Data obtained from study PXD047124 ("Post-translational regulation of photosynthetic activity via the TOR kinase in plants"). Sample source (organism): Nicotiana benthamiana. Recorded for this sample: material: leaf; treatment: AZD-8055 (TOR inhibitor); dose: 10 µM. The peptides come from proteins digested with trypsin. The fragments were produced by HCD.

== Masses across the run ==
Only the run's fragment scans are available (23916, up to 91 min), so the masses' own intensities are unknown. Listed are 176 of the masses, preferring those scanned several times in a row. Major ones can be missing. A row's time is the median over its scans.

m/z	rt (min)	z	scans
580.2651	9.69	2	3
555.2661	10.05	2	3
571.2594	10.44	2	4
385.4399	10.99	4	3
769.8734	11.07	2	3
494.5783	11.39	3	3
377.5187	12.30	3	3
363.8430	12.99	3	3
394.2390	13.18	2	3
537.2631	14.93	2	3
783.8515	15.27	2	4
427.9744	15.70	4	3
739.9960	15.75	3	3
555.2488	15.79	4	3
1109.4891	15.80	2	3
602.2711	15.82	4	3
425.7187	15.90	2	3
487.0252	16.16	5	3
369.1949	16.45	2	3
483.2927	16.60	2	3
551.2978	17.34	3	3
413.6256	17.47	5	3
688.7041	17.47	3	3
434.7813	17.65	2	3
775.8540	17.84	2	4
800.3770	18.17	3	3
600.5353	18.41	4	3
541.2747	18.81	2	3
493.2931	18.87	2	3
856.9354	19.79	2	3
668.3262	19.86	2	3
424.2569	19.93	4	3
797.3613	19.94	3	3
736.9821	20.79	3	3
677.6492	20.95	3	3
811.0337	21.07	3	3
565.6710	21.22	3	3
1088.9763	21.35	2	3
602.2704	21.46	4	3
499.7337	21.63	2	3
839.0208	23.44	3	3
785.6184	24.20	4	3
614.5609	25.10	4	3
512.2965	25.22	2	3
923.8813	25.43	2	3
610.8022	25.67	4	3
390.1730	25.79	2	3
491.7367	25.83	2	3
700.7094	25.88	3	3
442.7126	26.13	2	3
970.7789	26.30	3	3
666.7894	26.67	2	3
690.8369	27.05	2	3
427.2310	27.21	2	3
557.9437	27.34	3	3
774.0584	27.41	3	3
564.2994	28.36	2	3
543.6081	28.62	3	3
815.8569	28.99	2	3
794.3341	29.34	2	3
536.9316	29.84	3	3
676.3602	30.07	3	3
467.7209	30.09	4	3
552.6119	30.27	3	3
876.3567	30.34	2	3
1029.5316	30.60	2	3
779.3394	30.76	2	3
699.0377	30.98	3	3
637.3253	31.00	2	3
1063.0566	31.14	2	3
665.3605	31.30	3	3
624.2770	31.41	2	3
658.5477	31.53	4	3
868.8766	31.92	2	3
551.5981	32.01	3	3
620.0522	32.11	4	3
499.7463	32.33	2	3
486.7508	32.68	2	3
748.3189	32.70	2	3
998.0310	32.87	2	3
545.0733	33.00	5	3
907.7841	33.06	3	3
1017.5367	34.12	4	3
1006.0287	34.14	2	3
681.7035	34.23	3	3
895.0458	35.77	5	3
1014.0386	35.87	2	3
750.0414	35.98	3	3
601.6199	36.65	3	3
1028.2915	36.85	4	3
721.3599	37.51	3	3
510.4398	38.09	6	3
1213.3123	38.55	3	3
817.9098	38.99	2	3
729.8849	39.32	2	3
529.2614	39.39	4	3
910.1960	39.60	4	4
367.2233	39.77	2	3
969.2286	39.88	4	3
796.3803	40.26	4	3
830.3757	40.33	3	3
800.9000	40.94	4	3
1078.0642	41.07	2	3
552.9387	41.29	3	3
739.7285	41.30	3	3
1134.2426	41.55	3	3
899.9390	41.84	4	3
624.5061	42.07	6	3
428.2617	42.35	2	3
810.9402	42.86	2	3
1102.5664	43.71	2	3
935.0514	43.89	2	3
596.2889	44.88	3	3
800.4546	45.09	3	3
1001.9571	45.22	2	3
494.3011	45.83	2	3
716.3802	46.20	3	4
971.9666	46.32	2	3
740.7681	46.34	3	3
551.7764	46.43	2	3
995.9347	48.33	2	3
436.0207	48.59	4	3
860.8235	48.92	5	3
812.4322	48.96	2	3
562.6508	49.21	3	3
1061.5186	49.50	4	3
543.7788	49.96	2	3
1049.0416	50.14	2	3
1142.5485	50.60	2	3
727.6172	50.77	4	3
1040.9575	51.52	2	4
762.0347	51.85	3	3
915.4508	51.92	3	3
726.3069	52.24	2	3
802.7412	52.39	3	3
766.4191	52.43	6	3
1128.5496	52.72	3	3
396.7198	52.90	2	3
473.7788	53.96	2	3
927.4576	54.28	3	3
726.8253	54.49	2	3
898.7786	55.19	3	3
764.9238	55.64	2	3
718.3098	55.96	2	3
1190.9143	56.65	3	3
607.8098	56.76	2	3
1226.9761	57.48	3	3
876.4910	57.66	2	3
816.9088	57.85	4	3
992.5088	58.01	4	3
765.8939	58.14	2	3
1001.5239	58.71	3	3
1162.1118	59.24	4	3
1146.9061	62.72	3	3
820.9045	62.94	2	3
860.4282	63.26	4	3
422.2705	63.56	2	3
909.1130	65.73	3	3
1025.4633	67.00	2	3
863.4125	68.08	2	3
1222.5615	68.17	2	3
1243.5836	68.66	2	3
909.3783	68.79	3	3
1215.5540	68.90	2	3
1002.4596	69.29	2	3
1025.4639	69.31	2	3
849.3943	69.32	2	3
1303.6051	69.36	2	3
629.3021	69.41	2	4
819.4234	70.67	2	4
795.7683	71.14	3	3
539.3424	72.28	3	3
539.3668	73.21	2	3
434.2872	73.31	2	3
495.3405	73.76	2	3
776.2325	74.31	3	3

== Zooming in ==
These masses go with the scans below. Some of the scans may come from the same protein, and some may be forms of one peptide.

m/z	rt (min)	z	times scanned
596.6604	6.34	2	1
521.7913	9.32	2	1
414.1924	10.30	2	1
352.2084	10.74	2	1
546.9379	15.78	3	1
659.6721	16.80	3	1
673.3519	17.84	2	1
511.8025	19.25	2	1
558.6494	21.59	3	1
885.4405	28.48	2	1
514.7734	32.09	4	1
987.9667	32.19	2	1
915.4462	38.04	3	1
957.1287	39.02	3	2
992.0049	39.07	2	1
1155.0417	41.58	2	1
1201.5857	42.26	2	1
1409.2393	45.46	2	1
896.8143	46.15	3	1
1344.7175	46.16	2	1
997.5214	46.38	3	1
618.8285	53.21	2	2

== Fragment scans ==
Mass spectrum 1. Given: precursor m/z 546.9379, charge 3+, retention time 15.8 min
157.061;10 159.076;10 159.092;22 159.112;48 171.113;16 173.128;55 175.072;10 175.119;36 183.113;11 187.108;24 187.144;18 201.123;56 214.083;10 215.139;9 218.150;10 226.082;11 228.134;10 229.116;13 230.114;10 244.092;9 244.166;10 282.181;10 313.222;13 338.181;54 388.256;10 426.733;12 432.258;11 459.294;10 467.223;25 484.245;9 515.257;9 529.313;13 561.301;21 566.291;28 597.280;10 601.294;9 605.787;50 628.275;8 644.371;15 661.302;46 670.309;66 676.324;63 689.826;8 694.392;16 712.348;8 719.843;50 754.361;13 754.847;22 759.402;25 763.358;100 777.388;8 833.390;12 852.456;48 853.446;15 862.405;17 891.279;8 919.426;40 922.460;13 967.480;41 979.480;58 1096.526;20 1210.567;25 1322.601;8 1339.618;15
Annotation:
mz,ion
159.076,GT internal
159.112,SV-CO internal
173.128,a2
175.119,y1
183.113,b2-H2O
187.108,SV internal
201.123,b2
229.116,VQ[+0.9840] internal
244.092,Q[+0.9840]N internal
282.181,b3-H2O
338.181,y2
426.733,y7 2+
467.223,y3
484.245,y8 2+
566.291,y4
597.280,y10-NH3 2+
605.787,y10 2+
661.302,y11-H2O 2+
670.309,y11 2+
694.392,y5
719.843,y12 2+
754.361,y13-H2O 2+
754.847,y13-NH3 2+
763.358,y13 2+
852.456,y7
967.480,y8
1096.526,y9
1210.567,y10
1339.618,y11
First choice: ISVQ[+0.9840]NEDGTKVEYR
Assignment confidence: confident, 99%

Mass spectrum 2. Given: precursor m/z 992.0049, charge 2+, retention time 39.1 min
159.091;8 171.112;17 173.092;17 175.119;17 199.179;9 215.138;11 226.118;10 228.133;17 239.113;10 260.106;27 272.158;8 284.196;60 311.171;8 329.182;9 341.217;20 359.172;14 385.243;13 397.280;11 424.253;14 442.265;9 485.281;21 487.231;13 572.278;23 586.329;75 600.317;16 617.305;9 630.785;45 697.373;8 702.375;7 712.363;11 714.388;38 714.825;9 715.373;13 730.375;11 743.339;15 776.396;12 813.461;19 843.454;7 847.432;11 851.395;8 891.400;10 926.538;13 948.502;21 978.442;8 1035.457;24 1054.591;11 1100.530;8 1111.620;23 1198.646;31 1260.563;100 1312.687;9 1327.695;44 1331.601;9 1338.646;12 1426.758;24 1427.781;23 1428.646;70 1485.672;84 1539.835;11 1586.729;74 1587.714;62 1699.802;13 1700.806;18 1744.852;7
Annotation:
mz,ion
171.112,b2
175.119,y1
215.138,IT internal
226.118,PQ internal
272.158,ITG internal
284.196,b3
385.243,IITG internal
397.280,b4
572.278,y4
630.785,y11 2+
714.825,y13 2+
743.339,y14 2+
891.400,y7
1035.457,y9
1260.563,y11
1331.601,y12
1428.646,y13
1485.672,y14
1586.729,y15
1699.802,y16
1700.806,y16 isotope
First choice: GIIITGPAPQGSGFDFYSR
Assignment confidence: confident, 99%

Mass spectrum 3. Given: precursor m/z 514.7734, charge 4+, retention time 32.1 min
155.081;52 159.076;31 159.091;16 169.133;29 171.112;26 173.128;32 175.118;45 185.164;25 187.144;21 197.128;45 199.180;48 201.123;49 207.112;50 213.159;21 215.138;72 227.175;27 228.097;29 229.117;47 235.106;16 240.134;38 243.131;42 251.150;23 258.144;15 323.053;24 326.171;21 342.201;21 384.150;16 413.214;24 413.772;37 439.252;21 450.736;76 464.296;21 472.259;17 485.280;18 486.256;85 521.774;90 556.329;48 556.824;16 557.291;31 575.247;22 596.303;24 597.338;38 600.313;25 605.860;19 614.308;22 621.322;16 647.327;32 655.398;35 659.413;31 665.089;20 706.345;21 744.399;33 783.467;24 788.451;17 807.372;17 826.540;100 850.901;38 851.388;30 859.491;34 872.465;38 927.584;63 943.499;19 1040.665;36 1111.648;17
Annotation:
mz,ion
207.112,y3 2+
251.150,b2
258.144,y2-H2O
413.214,y3
450.736,b9 2+
472.259,y9 2+
486.256,b10 2+
521.774,b11 2+
557.291,b12 2+
597.338,y5
621.322,b14 2+
744.399,y6
872.465,y8
943.499,y9
First choice: HLEHVGGLGAAAAGAFALHEK
Assignment confidence: confident, 99%

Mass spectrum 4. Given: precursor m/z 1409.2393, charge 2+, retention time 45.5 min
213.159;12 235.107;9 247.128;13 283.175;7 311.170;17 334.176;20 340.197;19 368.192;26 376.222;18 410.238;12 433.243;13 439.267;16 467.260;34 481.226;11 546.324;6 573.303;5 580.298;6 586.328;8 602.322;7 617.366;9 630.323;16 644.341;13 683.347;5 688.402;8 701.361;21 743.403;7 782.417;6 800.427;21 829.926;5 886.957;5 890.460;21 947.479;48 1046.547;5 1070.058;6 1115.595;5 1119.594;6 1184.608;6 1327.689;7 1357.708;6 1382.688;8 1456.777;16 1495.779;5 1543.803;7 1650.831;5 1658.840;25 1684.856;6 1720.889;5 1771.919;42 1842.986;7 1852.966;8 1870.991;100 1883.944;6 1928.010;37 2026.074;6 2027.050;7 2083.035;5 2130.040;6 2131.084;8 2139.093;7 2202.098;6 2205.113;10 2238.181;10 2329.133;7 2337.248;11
Annotation:
mz,ion
213.159,b2
235.107,YA internal
247.128,y2
311.170,VGPG internal
334.176,YLG internal
376.222,b3
410.238,PGGVV internal
433.243,VVYA internal
481.226,y4
546.324,b5
573.303,PGGVVY internal
580.298,y5
617.366,b6
688.402,b7
829.926,b17 2+
890.460,y9
947.479,y10
1046.547,y11
1070.058,b23 2+
1115.595,b12-H2O
1119.594,b24 2+
1357.708,b14
1456.777,b15
1543.803,b16
1658.840,b17
1684.856,y17
1771.919,b18
1842.986,a19
1852.966,b19-H2O
1870.991,b19
1928.010,b20
2130.040,y22
2139.093,b23
2238.181,b24
2329.133,y25
2337.248,b25
First choice: VLYLGAASGTTVSHVSDLVGPGGVVYAVE
Assignment confidence: confident, 99%

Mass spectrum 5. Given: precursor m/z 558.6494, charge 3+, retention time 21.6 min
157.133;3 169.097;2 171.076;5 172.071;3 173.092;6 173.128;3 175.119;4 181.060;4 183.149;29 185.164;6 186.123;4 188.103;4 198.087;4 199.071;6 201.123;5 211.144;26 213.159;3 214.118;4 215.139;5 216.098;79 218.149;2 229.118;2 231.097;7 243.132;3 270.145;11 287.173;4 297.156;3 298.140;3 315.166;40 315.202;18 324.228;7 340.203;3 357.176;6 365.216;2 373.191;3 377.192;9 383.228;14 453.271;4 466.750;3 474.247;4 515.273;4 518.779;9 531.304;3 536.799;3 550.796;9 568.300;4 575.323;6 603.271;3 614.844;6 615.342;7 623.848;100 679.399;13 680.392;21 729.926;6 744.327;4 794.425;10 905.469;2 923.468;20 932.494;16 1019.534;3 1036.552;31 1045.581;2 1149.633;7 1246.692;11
Annotation:
mz,ion
169.097,PA internal
183.149,IP-CO internal
185.164,VI-CO internal
186.123,NV-CO internal
188.103,a2
198.087,b2-H2O
199.071,b2-NH3
201.123,y2-NH3
211.144,IP internal
213.159,VI internal
214.118,NV internal
215.139,IE-CO internal
216.098,b2
218.149,y2
243.132,IE internal
287.173,a3
297.156,b3-H2O
298.140,b3-NH3
315.166,b3
315.202,y3
324.228,IPI internal
340.203,y6 2+
453.271,PIIE internal
518.779,y9 2+
568.300,PIIED internal
575.323,y10 2+
614.844,y11-H2O 2+
615.342,y11-H2O 2+ isotope
623.848,y11 2+
679.399,y6
680.392,y12 2+
729.926,y13 2+
794.425,y7
923.468,y8
1019.534,y9-NH3
1036.552,y9
1149.633,y10
1246.692,y11
First choice: TNVIPIIEDARHPAK
Assignment confidence: confident, 99%

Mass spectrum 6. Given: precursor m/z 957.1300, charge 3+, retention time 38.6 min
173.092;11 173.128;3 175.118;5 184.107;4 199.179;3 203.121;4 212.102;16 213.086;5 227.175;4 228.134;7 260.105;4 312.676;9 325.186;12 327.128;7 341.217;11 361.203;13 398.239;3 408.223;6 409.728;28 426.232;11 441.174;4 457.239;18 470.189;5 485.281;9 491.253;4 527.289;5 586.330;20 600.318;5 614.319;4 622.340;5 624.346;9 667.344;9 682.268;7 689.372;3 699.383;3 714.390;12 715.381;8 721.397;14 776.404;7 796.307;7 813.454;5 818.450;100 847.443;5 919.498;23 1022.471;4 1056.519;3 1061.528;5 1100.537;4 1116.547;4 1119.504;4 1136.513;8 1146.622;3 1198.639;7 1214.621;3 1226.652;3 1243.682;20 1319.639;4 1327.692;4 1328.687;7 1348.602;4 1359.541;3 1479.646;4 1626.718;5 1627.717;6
Annotation:
mz,ion
175.118,y1
184.107,NP-CO internal
199.179,a2
212.102,NP internal
213.086,DP internal
227.175,b2
228.134,IN internal
312.676,y6 2+
325.186,INP internal
327.128,PND internal
341.217,b3
361.203,y7 2+
409.728,y8 2+
426.232,PNLT internal
441.174,NPND internal
470.189,PEEN internal
527.289,y5
622.340,y12 2+
624.346,y6
667.344,b6
682.268,PNDPEE internal
721.397,y7
818.450,y8
919.498,y9
1022.471,b9
1119.504,b10-NH3
1136.513,b10
1146.622,y11
1226.652,y12-NH3
1243.682,y12
1348.602,b12
1479.646,b13
1626.718,b14
1627.717,b14 isotope
First choice: IINPNDPEENPDMFPNLTPPPPAPSR
Assignment confidence: confident, 99%

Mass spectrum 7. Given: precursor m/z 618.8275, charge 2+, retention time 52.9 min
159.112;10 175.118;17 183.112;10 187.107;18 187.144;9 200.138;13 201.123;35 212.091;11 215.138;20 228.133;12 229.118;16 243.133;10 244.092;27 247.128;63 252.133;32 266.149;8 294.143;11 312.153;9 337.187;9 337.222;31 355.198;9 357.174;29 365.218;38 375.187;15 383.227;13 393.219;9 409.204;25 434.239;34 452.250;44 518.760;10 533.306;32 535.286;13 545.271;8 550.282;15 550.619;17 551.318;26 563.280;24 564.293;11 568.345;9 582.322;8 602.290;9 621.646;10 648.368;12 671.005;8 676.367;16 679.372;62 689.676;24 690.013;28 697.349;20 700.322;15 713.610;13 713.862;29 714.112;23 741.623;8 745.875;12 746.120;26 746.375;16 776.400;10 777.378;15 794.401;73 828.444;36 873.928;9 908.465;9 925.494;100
Annotation:
mz,ion
229.118,y2-H2O
247.128,y2
252.133,PPG internal
294.143,b3-H2O
312.153,b3
355.198,PGLS internal
357.174,y3-H2O
365.218,LPPG internal
375.187,y3
409.204,b4
452.250,PPGLS internal
535.286,a6
545.271,b6-H2O
551.318,PPGLSV internal
563.280,b6
582.322,PGLSVQ internal
648.368,a7
676.367,b7
746.375,b8-NH3
828.444,y8
908.465,y9-NH3
925.494,y9
First choice: [-17.0265]-QSLPPGLSVQDL
Assignment confidence: fairly confident, 85%

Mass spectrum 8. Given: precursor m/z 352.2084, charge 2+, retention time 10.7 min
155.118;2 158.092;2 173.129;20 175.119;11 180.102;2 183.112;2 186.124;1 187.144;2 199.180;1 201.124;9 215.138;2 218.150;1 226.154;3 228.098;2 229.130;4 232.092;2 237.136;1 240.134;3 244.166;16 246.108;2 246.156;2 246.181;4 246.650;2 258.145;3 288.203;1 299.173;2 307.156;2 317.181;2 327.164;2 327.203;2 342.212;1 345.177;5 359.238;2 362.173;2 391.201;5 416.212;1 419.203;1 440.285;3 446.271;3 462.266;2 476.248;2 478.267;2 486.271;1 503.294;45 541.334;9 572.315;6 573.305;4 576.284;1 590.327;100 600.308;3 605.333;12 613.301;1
Annotation:
mz,ion
158.092,y1-NH3
173.129,a2
175.119,y1
183.112,b2-H2O
201.124,b2
229.130,y2-NH3
232.092,SGS internal
240.134,b3-H2O
246.156,y2
258.145,b3
317.181,a4
327.164,b4-H2O
342.212,y3-NH3
345.177,b4
359.238,y3
446.271,y4
486.271,y5-NH3
503.294,y5
572.315,y6-H2O
573.305,y6-NH3
590.327,y6
First choice: ISGSLAR
Assignment confidence: confident, 99%

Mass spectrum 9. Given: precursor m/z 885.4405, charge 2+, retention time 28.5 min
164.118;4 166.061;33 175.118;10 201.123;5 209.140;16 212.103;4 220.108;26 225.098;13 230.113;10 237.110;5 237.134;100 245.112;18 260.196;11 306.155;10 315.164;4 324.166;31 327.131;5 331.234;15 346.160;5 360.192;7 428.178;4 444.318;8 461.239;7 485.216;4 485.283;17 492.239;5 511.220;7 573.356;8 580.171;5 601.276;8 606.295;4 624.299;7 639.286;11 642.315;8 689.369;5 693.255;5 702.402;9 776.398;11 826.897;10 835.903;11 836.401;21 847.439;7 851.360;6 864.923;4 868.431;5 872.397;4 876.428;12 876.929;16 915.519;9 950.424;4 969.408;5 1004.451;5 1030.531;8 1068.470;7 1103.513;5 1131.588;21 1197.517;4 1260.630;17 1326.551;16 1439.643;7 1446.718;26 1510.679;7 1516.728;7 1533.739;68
Annotation:
mz,ion
209.140,a2
225.098,HS internal
237.134,b2
260.196,y2
306.155,b3-H2O
324.166,b3
331.234,y3
444.318,y4
492.239,b4-H2O
573.356,y5
639.286,b5
702.402,y6
826.897,y14-H2O 2+
835.903,y14 2+
836.401,y14 2+ isotope
876.428,prec-H2O 2+
876.929,prec-NH3 2+
915.519,y8
969.408,b8
1030.531,y9
1068.470,b9
1131.588,y10
1197.517,b10
1260.630,y11
1326.551,b11
1439.643,b12
1446.718,y12
1510.679,b13
1516.728,y13-NH3
1533.739,y13
First choice: VHSWETDNVEEIALK
Assignment confidence: leaning, 75%

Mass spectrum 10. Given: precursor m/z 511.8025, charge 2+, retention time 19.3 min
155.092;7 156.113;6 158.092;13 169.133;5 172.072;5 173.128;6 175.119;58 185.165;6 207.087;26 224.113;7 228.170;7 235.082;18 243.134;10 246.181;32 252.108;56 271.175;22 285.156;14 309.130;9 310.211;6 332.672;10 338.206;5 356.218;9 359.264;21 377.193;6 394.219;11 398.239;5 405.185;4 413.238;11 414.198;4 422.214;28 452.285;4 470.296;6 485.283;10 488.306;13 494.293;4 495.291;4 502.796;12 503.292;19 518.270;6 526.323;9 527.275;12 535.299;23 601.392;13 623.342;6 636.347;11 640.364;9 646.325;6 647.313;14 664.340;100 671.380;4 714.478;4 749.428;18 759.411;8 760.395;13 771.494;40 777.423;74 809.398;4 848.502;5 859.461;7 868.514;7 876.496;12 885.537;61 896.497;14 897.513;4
Annotation:
mz,ion
224.113,a2
228.170,y2-H2O
235.082,b2-NH3
243.134,EL internal
246.181,y2
252.108,b2
332.672,b6 2+
359.264,y3
398.239,NLVA internal
413.238,LVAE internal
470.296,y4-H2O
488.306,y4
502.796,prec-H2O 2+
503.292,prec-NH3 2+
518.270,b5-NH3
535.299,b5
636.347,a6
646.325,b6-H2O
647.313,b6-NH3
664.340,b6
749.428,a7
759.411,b7-H2O
760.395,b7-NH3
771.494,y7
777.423,b7
848.502,a8
859.461,b8-NH3
868.514,y8-NH3
876.496,b8
885.537,y8
First choice: HNLVAELVK
Assignment confidence: confident, 99%

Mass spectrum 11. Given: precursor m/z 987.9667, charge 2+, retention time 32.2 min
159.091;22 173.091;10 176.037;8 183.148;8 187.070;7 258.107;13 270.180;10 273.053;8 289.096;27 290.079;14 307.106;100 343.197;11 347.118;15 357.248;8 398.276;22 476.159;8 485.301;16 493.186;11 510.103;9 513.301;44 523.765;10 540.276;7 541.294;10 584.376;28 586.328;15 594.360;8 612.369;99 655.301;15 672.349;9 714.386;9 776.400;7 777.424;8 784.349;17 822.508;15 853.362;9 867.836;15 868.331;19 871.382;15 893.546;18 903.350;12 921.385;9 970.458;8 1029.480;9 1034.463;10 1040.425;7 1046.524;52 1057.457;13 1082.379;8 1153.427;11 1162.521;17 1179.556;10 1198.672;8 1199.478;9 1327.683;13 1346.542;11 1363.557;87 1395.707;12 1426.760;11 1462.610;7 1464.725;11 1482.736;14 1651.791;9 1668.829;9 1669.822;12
Annotation:
mz,ion
159.091,imm W
270.180,GLV internal
289.096,y2-H2O
290.079,y2-NH3
307.106,y2
343.197,b3
347.118,WC[+57.0215] internal
398.276,KGLV internal
476.159,y3-NH3
493.186,y3
513.301,b5
540.276,PLAGSN internal
584.376,a6
594.360,b6-H2O
612.369,b6
822.508,b8
893.546,b9
1082.379,y9
1153.427,y10
1346.542,y12-NH3
1363.557,y12
1395.707,b14
1462.610,y13
1464.725,b15-H2O
1482.736,b15
1651.791,b16-NH3
1668.829,b16
1669.822,b16 isotope
First choice: VDKGLVPLAGSNDESWC[+57.0215]Q
Assignment confidence: fairly confident, 90%

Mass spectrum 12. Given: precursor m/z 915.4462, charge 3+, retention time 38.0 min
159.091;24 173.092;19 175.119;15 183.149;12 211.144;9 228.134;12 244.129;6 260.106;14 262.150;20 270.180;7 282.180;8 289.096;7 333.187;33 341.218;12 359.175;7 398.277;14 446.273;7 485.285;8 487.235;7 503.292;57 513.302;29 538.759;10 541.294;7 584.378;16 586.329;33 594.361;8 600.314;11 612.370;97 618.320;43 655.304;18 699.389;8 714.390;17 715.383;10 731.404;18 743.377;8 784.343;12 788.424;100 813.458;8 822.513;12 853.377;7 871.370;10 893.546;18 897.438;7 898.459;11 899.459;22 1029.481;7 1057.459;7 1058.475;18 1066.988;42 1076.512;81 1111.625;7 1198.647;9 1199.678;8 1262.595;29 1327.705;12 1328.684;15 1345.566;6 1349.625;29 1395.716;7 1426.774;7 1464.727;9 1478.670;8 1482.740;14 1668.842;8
Against scan 11, the neutral mass is about 769.40 Da heavier. Shared peaks include scan 11's b5, b6, b8, b9, b14 and b15. Shifted by that mass: that scan's y2 to 1076.512 (y10 here), y3 to 1262.595 (y11 here).
Annotation:
mz,ion
159.091,imm W
175.119,y1
183.149,PL-CO internal
211.144,PL internal
244.129,DK internal
262.150,y2
270.180,GLV internal
282.180,PLA internal
289.096,C[+57.0215]Q internal
333.187,y3
398.277,KGLV internal
446.273,y4
485.285,y5-H2O
503.292,y5
513.302,b5
538.759,y10 2+
584.378,a6
594.361,b6-H2O
600.314,y6-H2O
612.370,b6
618.320,y6
731.404,y7
788.424,y8
822.513,b8
893.546,b9
899.459,y9-NH3
1058.475,y20-NH3 2+
1066.988,y20 2+
1076.512,y10
1262.595,y11
1349.625,y12
1395.716,b14
1464.727,b15-H2O
1478.670,y13
1482.740,b15
First choice: VDKGLVPLAGSNDESWC[+57.0215]QGLDGLASR
Assignment confidence: confident, 99%

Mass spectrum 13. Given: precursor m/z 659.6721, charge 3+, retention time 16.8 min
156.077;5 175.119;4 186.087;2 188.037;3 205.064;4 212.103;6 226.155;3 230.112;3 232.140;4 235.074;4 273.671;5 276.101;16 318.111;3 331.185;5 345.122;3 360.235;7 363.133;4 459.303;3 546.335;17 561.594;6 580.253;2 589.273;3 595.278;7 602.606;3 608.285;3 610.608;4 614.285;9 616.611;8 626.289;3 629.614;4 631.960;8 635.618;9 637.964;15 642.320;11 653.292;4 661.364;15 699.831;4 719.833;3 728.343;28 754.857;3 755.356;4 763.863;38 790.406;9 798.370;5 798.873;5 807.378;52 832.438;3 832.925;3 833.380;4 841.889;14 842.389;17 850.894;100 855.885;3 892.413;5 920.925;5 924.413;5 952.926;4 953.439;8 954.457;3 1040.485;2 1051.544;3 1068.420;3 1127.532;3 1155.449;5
Annotation:
mz,ion
156.077,y1
186.087,b2
798.370,b8
832.438,y15 2+
1051.544,y9
First choice: ANQGTTQPKPEQESVLLH
Assignment confidence: tentative, 40%

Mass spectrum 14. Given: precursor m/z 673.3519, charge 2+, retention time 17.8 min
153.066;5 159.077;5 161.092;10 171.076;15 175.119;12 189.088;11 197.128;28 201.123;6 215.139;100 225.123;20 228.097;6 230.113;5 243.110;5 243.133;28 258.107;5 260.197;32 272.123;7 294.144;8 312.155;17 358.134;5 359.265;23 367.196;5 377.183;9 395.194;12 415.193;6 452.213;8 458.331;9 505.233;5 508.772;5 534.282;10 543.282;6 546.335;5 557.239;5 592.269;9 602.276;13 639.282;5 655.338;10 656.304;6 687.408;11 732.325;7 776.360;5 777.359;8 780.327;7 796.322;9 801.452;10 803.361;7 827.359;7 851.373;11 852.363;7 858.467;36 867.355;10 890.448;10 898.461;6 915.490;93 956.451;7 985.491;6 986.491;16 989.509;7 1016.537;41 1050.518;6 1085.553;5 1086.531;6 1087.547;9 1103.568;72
Annotation:
mz,ion
159.077,TG internal
161.092,ST-CO internal
171.076,ST-H2O internal
189.088,ST internal
201.123,LS internal
215.139,a2
225.123,b2-H2O
243.133,b2
260.197,y2
312.155,b3-H2O
359.265,y3
458.331,y4
508.772,y10 2+
543.282,y11-H2O 2+
687.408,y6
801.452,y7
858.467,y8
898.461,y9-NH3
915.490,y9
1016.537,y10
1085.553,y11-H2O
1103.568,y11
First choice: ELSTGGNNDVVLK
Assignment confidence: confident, 99%

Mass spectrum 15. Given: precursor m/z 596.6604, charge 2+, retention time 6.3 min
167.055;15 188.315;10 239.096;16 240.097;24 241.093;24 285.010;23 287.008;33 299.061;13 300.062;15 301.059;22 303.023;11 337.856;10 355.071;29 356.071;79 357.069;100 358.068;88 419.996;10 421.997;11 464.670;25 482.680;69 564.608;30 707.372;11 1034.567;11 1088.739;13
Annotation: no ion series assigned
First choice: unknown

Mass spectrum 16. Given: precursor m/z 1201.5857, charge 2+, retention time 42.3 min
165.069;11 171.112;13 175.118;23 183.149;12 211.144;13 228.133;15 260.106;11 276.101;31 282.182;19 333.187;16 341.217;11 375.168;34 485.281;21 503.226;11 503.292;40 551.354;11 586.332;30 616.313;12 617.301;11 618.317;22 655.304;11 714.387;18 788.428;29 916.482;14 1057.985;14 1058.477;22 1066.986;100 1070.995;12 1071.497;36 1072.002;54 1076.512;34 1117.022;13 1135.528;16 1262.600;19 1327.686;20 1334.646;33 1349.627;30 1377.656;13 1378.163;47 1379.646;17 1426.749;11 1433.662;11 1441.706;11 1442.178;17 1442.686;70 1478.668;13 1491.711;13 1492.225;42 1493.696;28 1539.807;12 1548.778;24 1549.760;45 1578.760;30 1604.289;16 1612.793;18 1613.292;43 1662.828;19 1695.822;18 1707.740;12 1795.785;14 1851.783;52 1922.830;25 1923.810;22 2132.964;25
Relative to scan 12, the neutral mass is about 342.16 Da lighter. Shared peaks include that scan's y5, y6, y8, y10, y11, y12, y13 and y20 2+.
Annotation:
mz,ion
171.112,b2
175.118,y1
282.182,PLA internal
333.187,y3
485.281,y5-H2O
503.292,y5
551.354,b6
618.317,y6
788.428,y8
916.482,y9
1057.985,y20-H2O 2+
1058.477,y20-NH3 2+
1066.986,y20 2+
1076.512,y10
1262.600,y11
1349.627,y12
1478.668,y13
1707.740,y15
1851.783,y17
1922.830,y18
2132.964,y20
First choice: GLVPLAGSNDESWC[+57.0215]QGLDGLASR
Assignment confidence: fairly confident, 90%

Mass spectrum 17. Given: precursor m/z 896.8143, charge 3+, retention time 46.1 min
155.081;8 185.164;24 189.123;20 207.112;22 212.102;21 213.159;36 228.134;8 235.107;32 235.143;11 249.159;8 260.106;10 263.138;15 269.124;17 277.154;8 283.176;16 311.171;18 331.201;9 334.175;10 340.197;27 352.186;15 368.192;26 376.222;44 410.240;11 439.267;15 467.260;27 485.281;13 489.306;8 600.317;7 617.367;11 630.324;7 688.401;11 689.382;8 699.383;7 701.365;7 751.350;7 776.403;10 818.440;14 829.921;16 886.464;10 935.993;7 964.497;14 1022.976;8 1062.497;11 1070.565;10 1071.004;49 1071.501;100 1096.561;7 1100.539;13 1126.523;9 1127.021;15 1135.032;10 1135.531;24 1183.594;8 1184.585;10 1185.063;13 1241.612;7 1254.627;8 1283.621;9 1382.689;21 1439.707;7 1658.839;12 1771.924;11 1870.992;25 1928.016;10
Compared with scan 4, this peptide measures about 129.04 Da lighter. Recurring here: that scan's b3, b6, b7, b17, b17 2+, b18, b19 and b20. Shifted by that mass: scan 4's y4 to 352.186 (y3 here), y10 to 818.440 (y9 here).
Annotation:
mz,ion
185.164,a2
189.123,y2
212.102,GPG internal
213.159,b2
269.124,GPGG internal
311.171,VGPG internal
334.175,y3-H2O
352.186,y3
376.222,b3
410.240,PGGVV internal
489.306,b4
617.367,b6
688.401,b7
818.440,y9
829.921,b17 2+
886.464,b18 2+
935.993,b19 2+
1658.839,b17
1771.924,b18
1870.992,b19
1928.016,b20
First choice: VLYLGAASGTTVSHVSDLVGPGGVVYAV
Assignment confidence: fairly confident, 90%

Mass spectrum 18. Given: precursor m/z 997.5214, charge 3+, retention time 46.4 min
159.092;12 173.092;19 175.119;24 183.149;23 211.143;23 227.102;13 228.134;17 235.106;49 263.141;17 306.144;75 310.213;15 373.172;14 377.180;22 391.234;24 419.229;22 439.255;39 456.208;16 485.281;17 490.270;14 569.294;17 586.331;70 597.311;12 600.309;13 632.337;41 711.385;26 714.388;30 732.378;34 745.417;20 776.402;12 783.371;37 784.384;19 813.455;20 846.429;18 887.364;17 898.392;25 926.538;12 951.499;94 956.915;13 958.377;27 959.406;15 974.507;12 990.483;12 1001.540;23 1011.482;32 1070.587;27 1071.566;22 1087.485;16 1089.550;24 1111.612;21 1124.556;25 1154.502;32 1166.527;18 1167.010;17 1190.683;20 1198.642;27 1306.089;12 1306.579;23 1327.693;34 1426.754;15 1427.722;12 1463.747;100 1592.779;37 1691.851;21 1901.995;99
Annotation:
mz,ion
175.119,y1
183.149,PI-CO internal
211.143,PI internal
227.102,EP internal
235.106,b2
306.144,b3
310.213,LVP internal
373.172,DSGL internal
391.234,a4
419.229,b4
439.255,PIVE internal
490.270,b5
597.311,y5
600.309,b6-H2O
732.378,y13 2+
783.371,y7
846.429,y15 2+
898.392,y8
951.499,y17 2+
990.483,b10
1011.482,y9
1089.550,b11
1124.556,y10
1463.747,y13
1592.779,y14
1691.851,y15
1901.995,y17
First choice: YAAIAQDSGLVPIVEPEILLDGEHGIDR
Assignment confidence: confident, 99%

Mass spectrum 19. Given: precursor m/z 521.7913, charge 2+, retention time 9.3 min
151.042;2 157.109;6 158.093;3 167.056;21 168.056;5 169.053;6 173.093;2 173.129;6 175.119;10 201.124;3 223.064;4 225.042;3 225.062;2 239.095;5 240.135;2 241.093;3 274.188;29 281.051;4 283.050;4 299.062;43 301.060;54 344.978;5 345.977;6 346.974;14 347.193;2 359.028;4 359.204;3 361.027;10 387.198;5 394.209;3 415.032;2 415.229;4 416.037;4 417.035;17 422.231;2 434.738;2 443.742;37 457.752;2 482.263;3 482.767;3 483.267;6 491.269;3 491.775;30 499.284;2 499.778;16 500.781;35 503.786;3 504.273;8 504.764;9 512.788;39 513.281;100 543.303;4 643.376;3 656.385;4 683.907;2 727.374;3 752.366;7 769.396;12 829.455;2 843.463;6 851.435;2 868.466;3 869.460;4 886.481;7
Annotation:
mz,ion
157.109,y1-H2O
158.093,y1-NH3
175.119,y1
274.188,y2
359.204,a3
387.198,b3
434.738,b7 2+
443.742,y7 2+
512.788,prec-H2O 2+
513.281,prec-NH3 2+
543.303,b4
656.385,y5
752.366,b6-NH3
769.396,b6
851.435,b7-NH3
868.466,b7
886.481,y7
First choice: RTERPEVR
Assignment confidence: fairly confident, 95%

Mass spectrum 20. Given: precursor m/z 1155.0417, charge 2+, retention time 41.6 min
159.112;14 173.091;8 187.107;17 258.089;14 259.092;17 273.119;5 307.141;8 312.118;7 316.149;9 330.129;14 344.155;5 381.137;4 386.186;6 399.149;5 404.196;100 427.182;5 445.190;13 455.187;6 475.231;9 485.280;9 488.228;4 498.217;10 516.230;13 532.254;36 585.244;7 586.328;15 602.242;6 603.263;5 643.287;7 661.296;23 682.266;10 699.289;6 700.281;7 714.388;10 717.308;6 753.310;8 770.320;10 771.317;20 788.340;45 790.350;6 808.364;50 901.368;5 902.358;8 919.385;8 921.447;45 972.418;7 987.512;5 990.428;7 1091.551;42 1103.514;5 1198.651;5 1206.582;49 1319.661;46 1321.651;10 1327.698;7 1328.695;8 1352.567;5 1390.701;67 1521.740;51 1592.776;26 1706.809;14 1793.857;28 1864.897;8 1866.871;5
Annotation:
mz,ion
159.112,a2
187.107,b2
258.089,PC[+57.0215] internal
259.092,EE internal
273.119,ASN internal
307.141,y2
312.118,EEA-H2O internal
316.149,b3
330.129,EEA internal
344.155,ASNA internal
386.186,y3-H2O
404.196,y3
427.182,b4-H2O
445.190,b4
475.231,y4
498.217,b5-H2O
516.230,b5
532.254,y5
585.244,b6-H2O
603.263,b6
643.287,y6-H2O
661.296,y6
699.289,b7-H2O
700.281,b7-NH3
717.308,b7
770.320,b8-H2O
771.317,b8-NH3
788.340,b8
790.350,y7-H2O
808.364,y7
901.368,b9-H2O
902.358,b9-NH3
919.385,b9
921.447,y8
972.418,b10-H2O
990.428,b10
1091.551,y10
1103.514,b11
1206.582,y11
1319.661,y12
1390.701,y13
1521.740,y14
1592.776,y15
1706.809,y16
1793.857,y17
1864.897,y18
First choice: SVEEASNAMALDGIIFEGAPC[+57.0215]K
Assignment confidence: confident, 99%

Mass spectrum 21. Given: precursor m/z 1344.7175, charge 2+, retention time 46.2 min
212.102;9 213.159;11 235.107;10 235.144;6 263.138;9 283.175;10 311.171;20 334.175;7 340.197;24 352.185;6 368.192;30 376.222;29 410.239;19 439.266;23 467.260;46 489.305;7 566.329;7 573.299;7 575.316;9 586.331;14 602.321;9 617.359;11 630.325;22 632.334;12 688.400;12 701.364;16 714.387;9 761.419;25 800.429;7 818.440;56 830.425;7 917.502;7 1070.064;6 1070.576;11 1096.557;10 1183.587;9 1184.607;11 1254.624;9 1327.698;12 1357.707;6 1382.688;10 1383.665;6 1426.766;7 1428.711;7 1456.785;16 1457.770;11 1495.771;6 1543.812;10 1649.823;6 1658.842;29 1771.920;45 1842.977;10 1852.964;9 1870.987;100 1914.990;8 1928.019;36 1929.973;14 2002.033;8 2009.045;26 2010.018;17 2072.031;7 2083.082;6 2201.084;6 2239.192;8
The same neutral mass as scan 17, in a different charge state and at about the same time. Shared peaks include that scan's b6, b7, b17, b18, b19, b20, y3 and y9.
Annotation:
mz,ion
212.102,GPG internal
213.159,b2
235.107,YA internal
235.144,VY-CO internal
263.138,VY internal
311.171,VGPG internal
334.175,y3-H2O
352.185,y3
376.222,b3
410.239,PGGVV internal
489.305,b4
573.299,PGGVVY internal
617.359,b6
688.400,b7
761.419,y8
818.440,y9
917.502,y10
1070.064,b23 2+
1357.707,b14
1456.785,b15
1543.812,b16
1658.842,b17
1771.920,b18
1852.964,b19-H2O
1870.987,b19
1928.019,b20
2072.031,y22
First choice: VLYLGAASGTTVSHVSDLVGPGGVVYAV
Assignment confidence: confident, 99%

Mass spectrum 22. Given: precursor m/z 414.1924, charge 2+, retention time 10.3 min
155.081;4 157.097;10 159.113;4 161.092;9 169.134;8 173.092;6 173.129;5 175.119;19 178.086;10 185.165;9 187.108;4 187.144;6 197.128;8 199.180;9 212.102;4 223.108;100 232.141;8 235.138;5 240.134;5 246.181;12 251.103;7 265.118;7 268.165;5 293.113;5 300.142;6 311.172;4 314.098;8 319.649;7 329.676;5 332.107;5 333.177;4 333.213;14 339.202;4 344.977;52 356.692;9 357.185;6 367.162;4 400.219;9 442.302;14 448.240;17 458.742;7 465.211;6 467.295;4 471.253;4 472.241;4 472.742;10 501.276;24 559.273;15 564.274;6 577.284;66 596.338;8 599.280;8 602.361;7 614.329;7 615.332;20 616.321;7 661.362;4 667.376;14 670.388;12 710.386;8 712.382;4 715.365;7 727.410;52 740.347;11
Annotation: no ion series assigned
First choice: not identified

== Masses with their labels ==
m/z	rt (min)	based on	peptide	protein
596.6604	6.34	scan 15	unlabelled	-
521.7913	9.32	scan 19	RTERPEVR	60S ribosomal protein L24-like (A0A1U7XLQ7)
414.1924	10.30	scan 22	unlabelled	-
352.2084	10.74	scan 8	ISGSLAR	40S ribosomal protein S25 (A0A1U7UZX1)
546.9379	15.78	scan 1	ISVQ[+0.9840]NEDGTKVEYR	fib2
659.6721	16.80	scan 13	ANQGTTQPKPEQESVLLH (only a guess)	Splicing factor U2af large subunit (A0A1U7WL67), if the peptide is right
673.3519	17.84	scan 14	ELSTGGNNDVVLK	Glucose-6-phosphate isomerase (A0A1U7W784)
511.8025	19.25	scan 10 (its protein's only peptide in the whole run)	HNLVAELVK	Uncharacterized protein LOC104236322 isoform X1 (A0A1U7XCD5) (rests on one peptide)
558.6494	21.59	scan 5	TNVIPIIEDARHPAK	fib2
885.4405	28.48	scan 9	VHSWETDNVEEIALK (uncertain)	-
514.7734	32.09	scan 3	HLEHVGGLGAAAAGAFALHEK	Stress protein DDR48-like (A0A1U7V0I2)
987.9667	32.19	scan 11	VDKGLVPLAGSNDESWC[+57.0215]Q	Fructose-bisphosphate aldolase (A0A1U7XN34)
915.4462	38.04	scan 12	VDKGLVPLAGSNDESWC[+57.0215]QGLDGLASR	Fructose-bisphosphate aldolase (A0A1U7XN34)
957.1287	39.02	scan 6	IINPNDPEENPDMFPNLTPPPPAPSR	RPM1-interacting protein 4-like isoform X1 (A0A1U7YDU0)
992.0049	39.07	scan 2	GIIITGPAPQGSGFDFYSR	Phenazine biosynthesis-like domain-containing protein 1 (A0A1U7XXJ7)
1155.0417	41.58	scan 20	SVEEASNAMALDGIIFEGAPC[+57.0215]K	Splicing factor U2af large subunit (A0A1U7WL67)
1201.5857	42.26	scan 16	GLVPLAGSNDESWC[+57.0215]QGLDGLASR	Fructose-bisphosphate aldolase (A0A1U7XN34)
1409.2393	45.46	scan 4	VLYLGAASGTTVSHVSDLVGPGGVVYAVE	fib2
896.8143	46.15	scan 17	VLYLGAASGTTVSHVSDLVGPGGVVYAV	fib2
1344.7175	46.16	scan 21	VLYLGAASGTTVSHVSDLVGPGGVVYAV	fib2
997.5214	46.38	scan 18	YAAIAQDSGLVPIVEPEILLDGEHGIDR	a variant or close relative of Fructose-bisphosphate aldolase (A0A1U7XN34)
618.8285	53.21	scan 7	[-17.0265]-QSLPPGLSVQDL	60S ribosomal protein L38-like (A0A1U7WVI6)

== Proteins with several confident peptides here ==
- Scans 1, 4, 5, 17 and 21: 4 peptides of Fibrillarin 2 (fib2, Q1EI36, Nicotiana benthamiana). These scans cover residues 113-126, 154-182 and 199-213 of its 314 residues.
- Scans 11, 12, 16 and 18: 4 peptides of Fructose-bisphosphate aldolase (LOC104238386, A0A1U7XN34, Nicotiana sylvestris) or of its close relatives.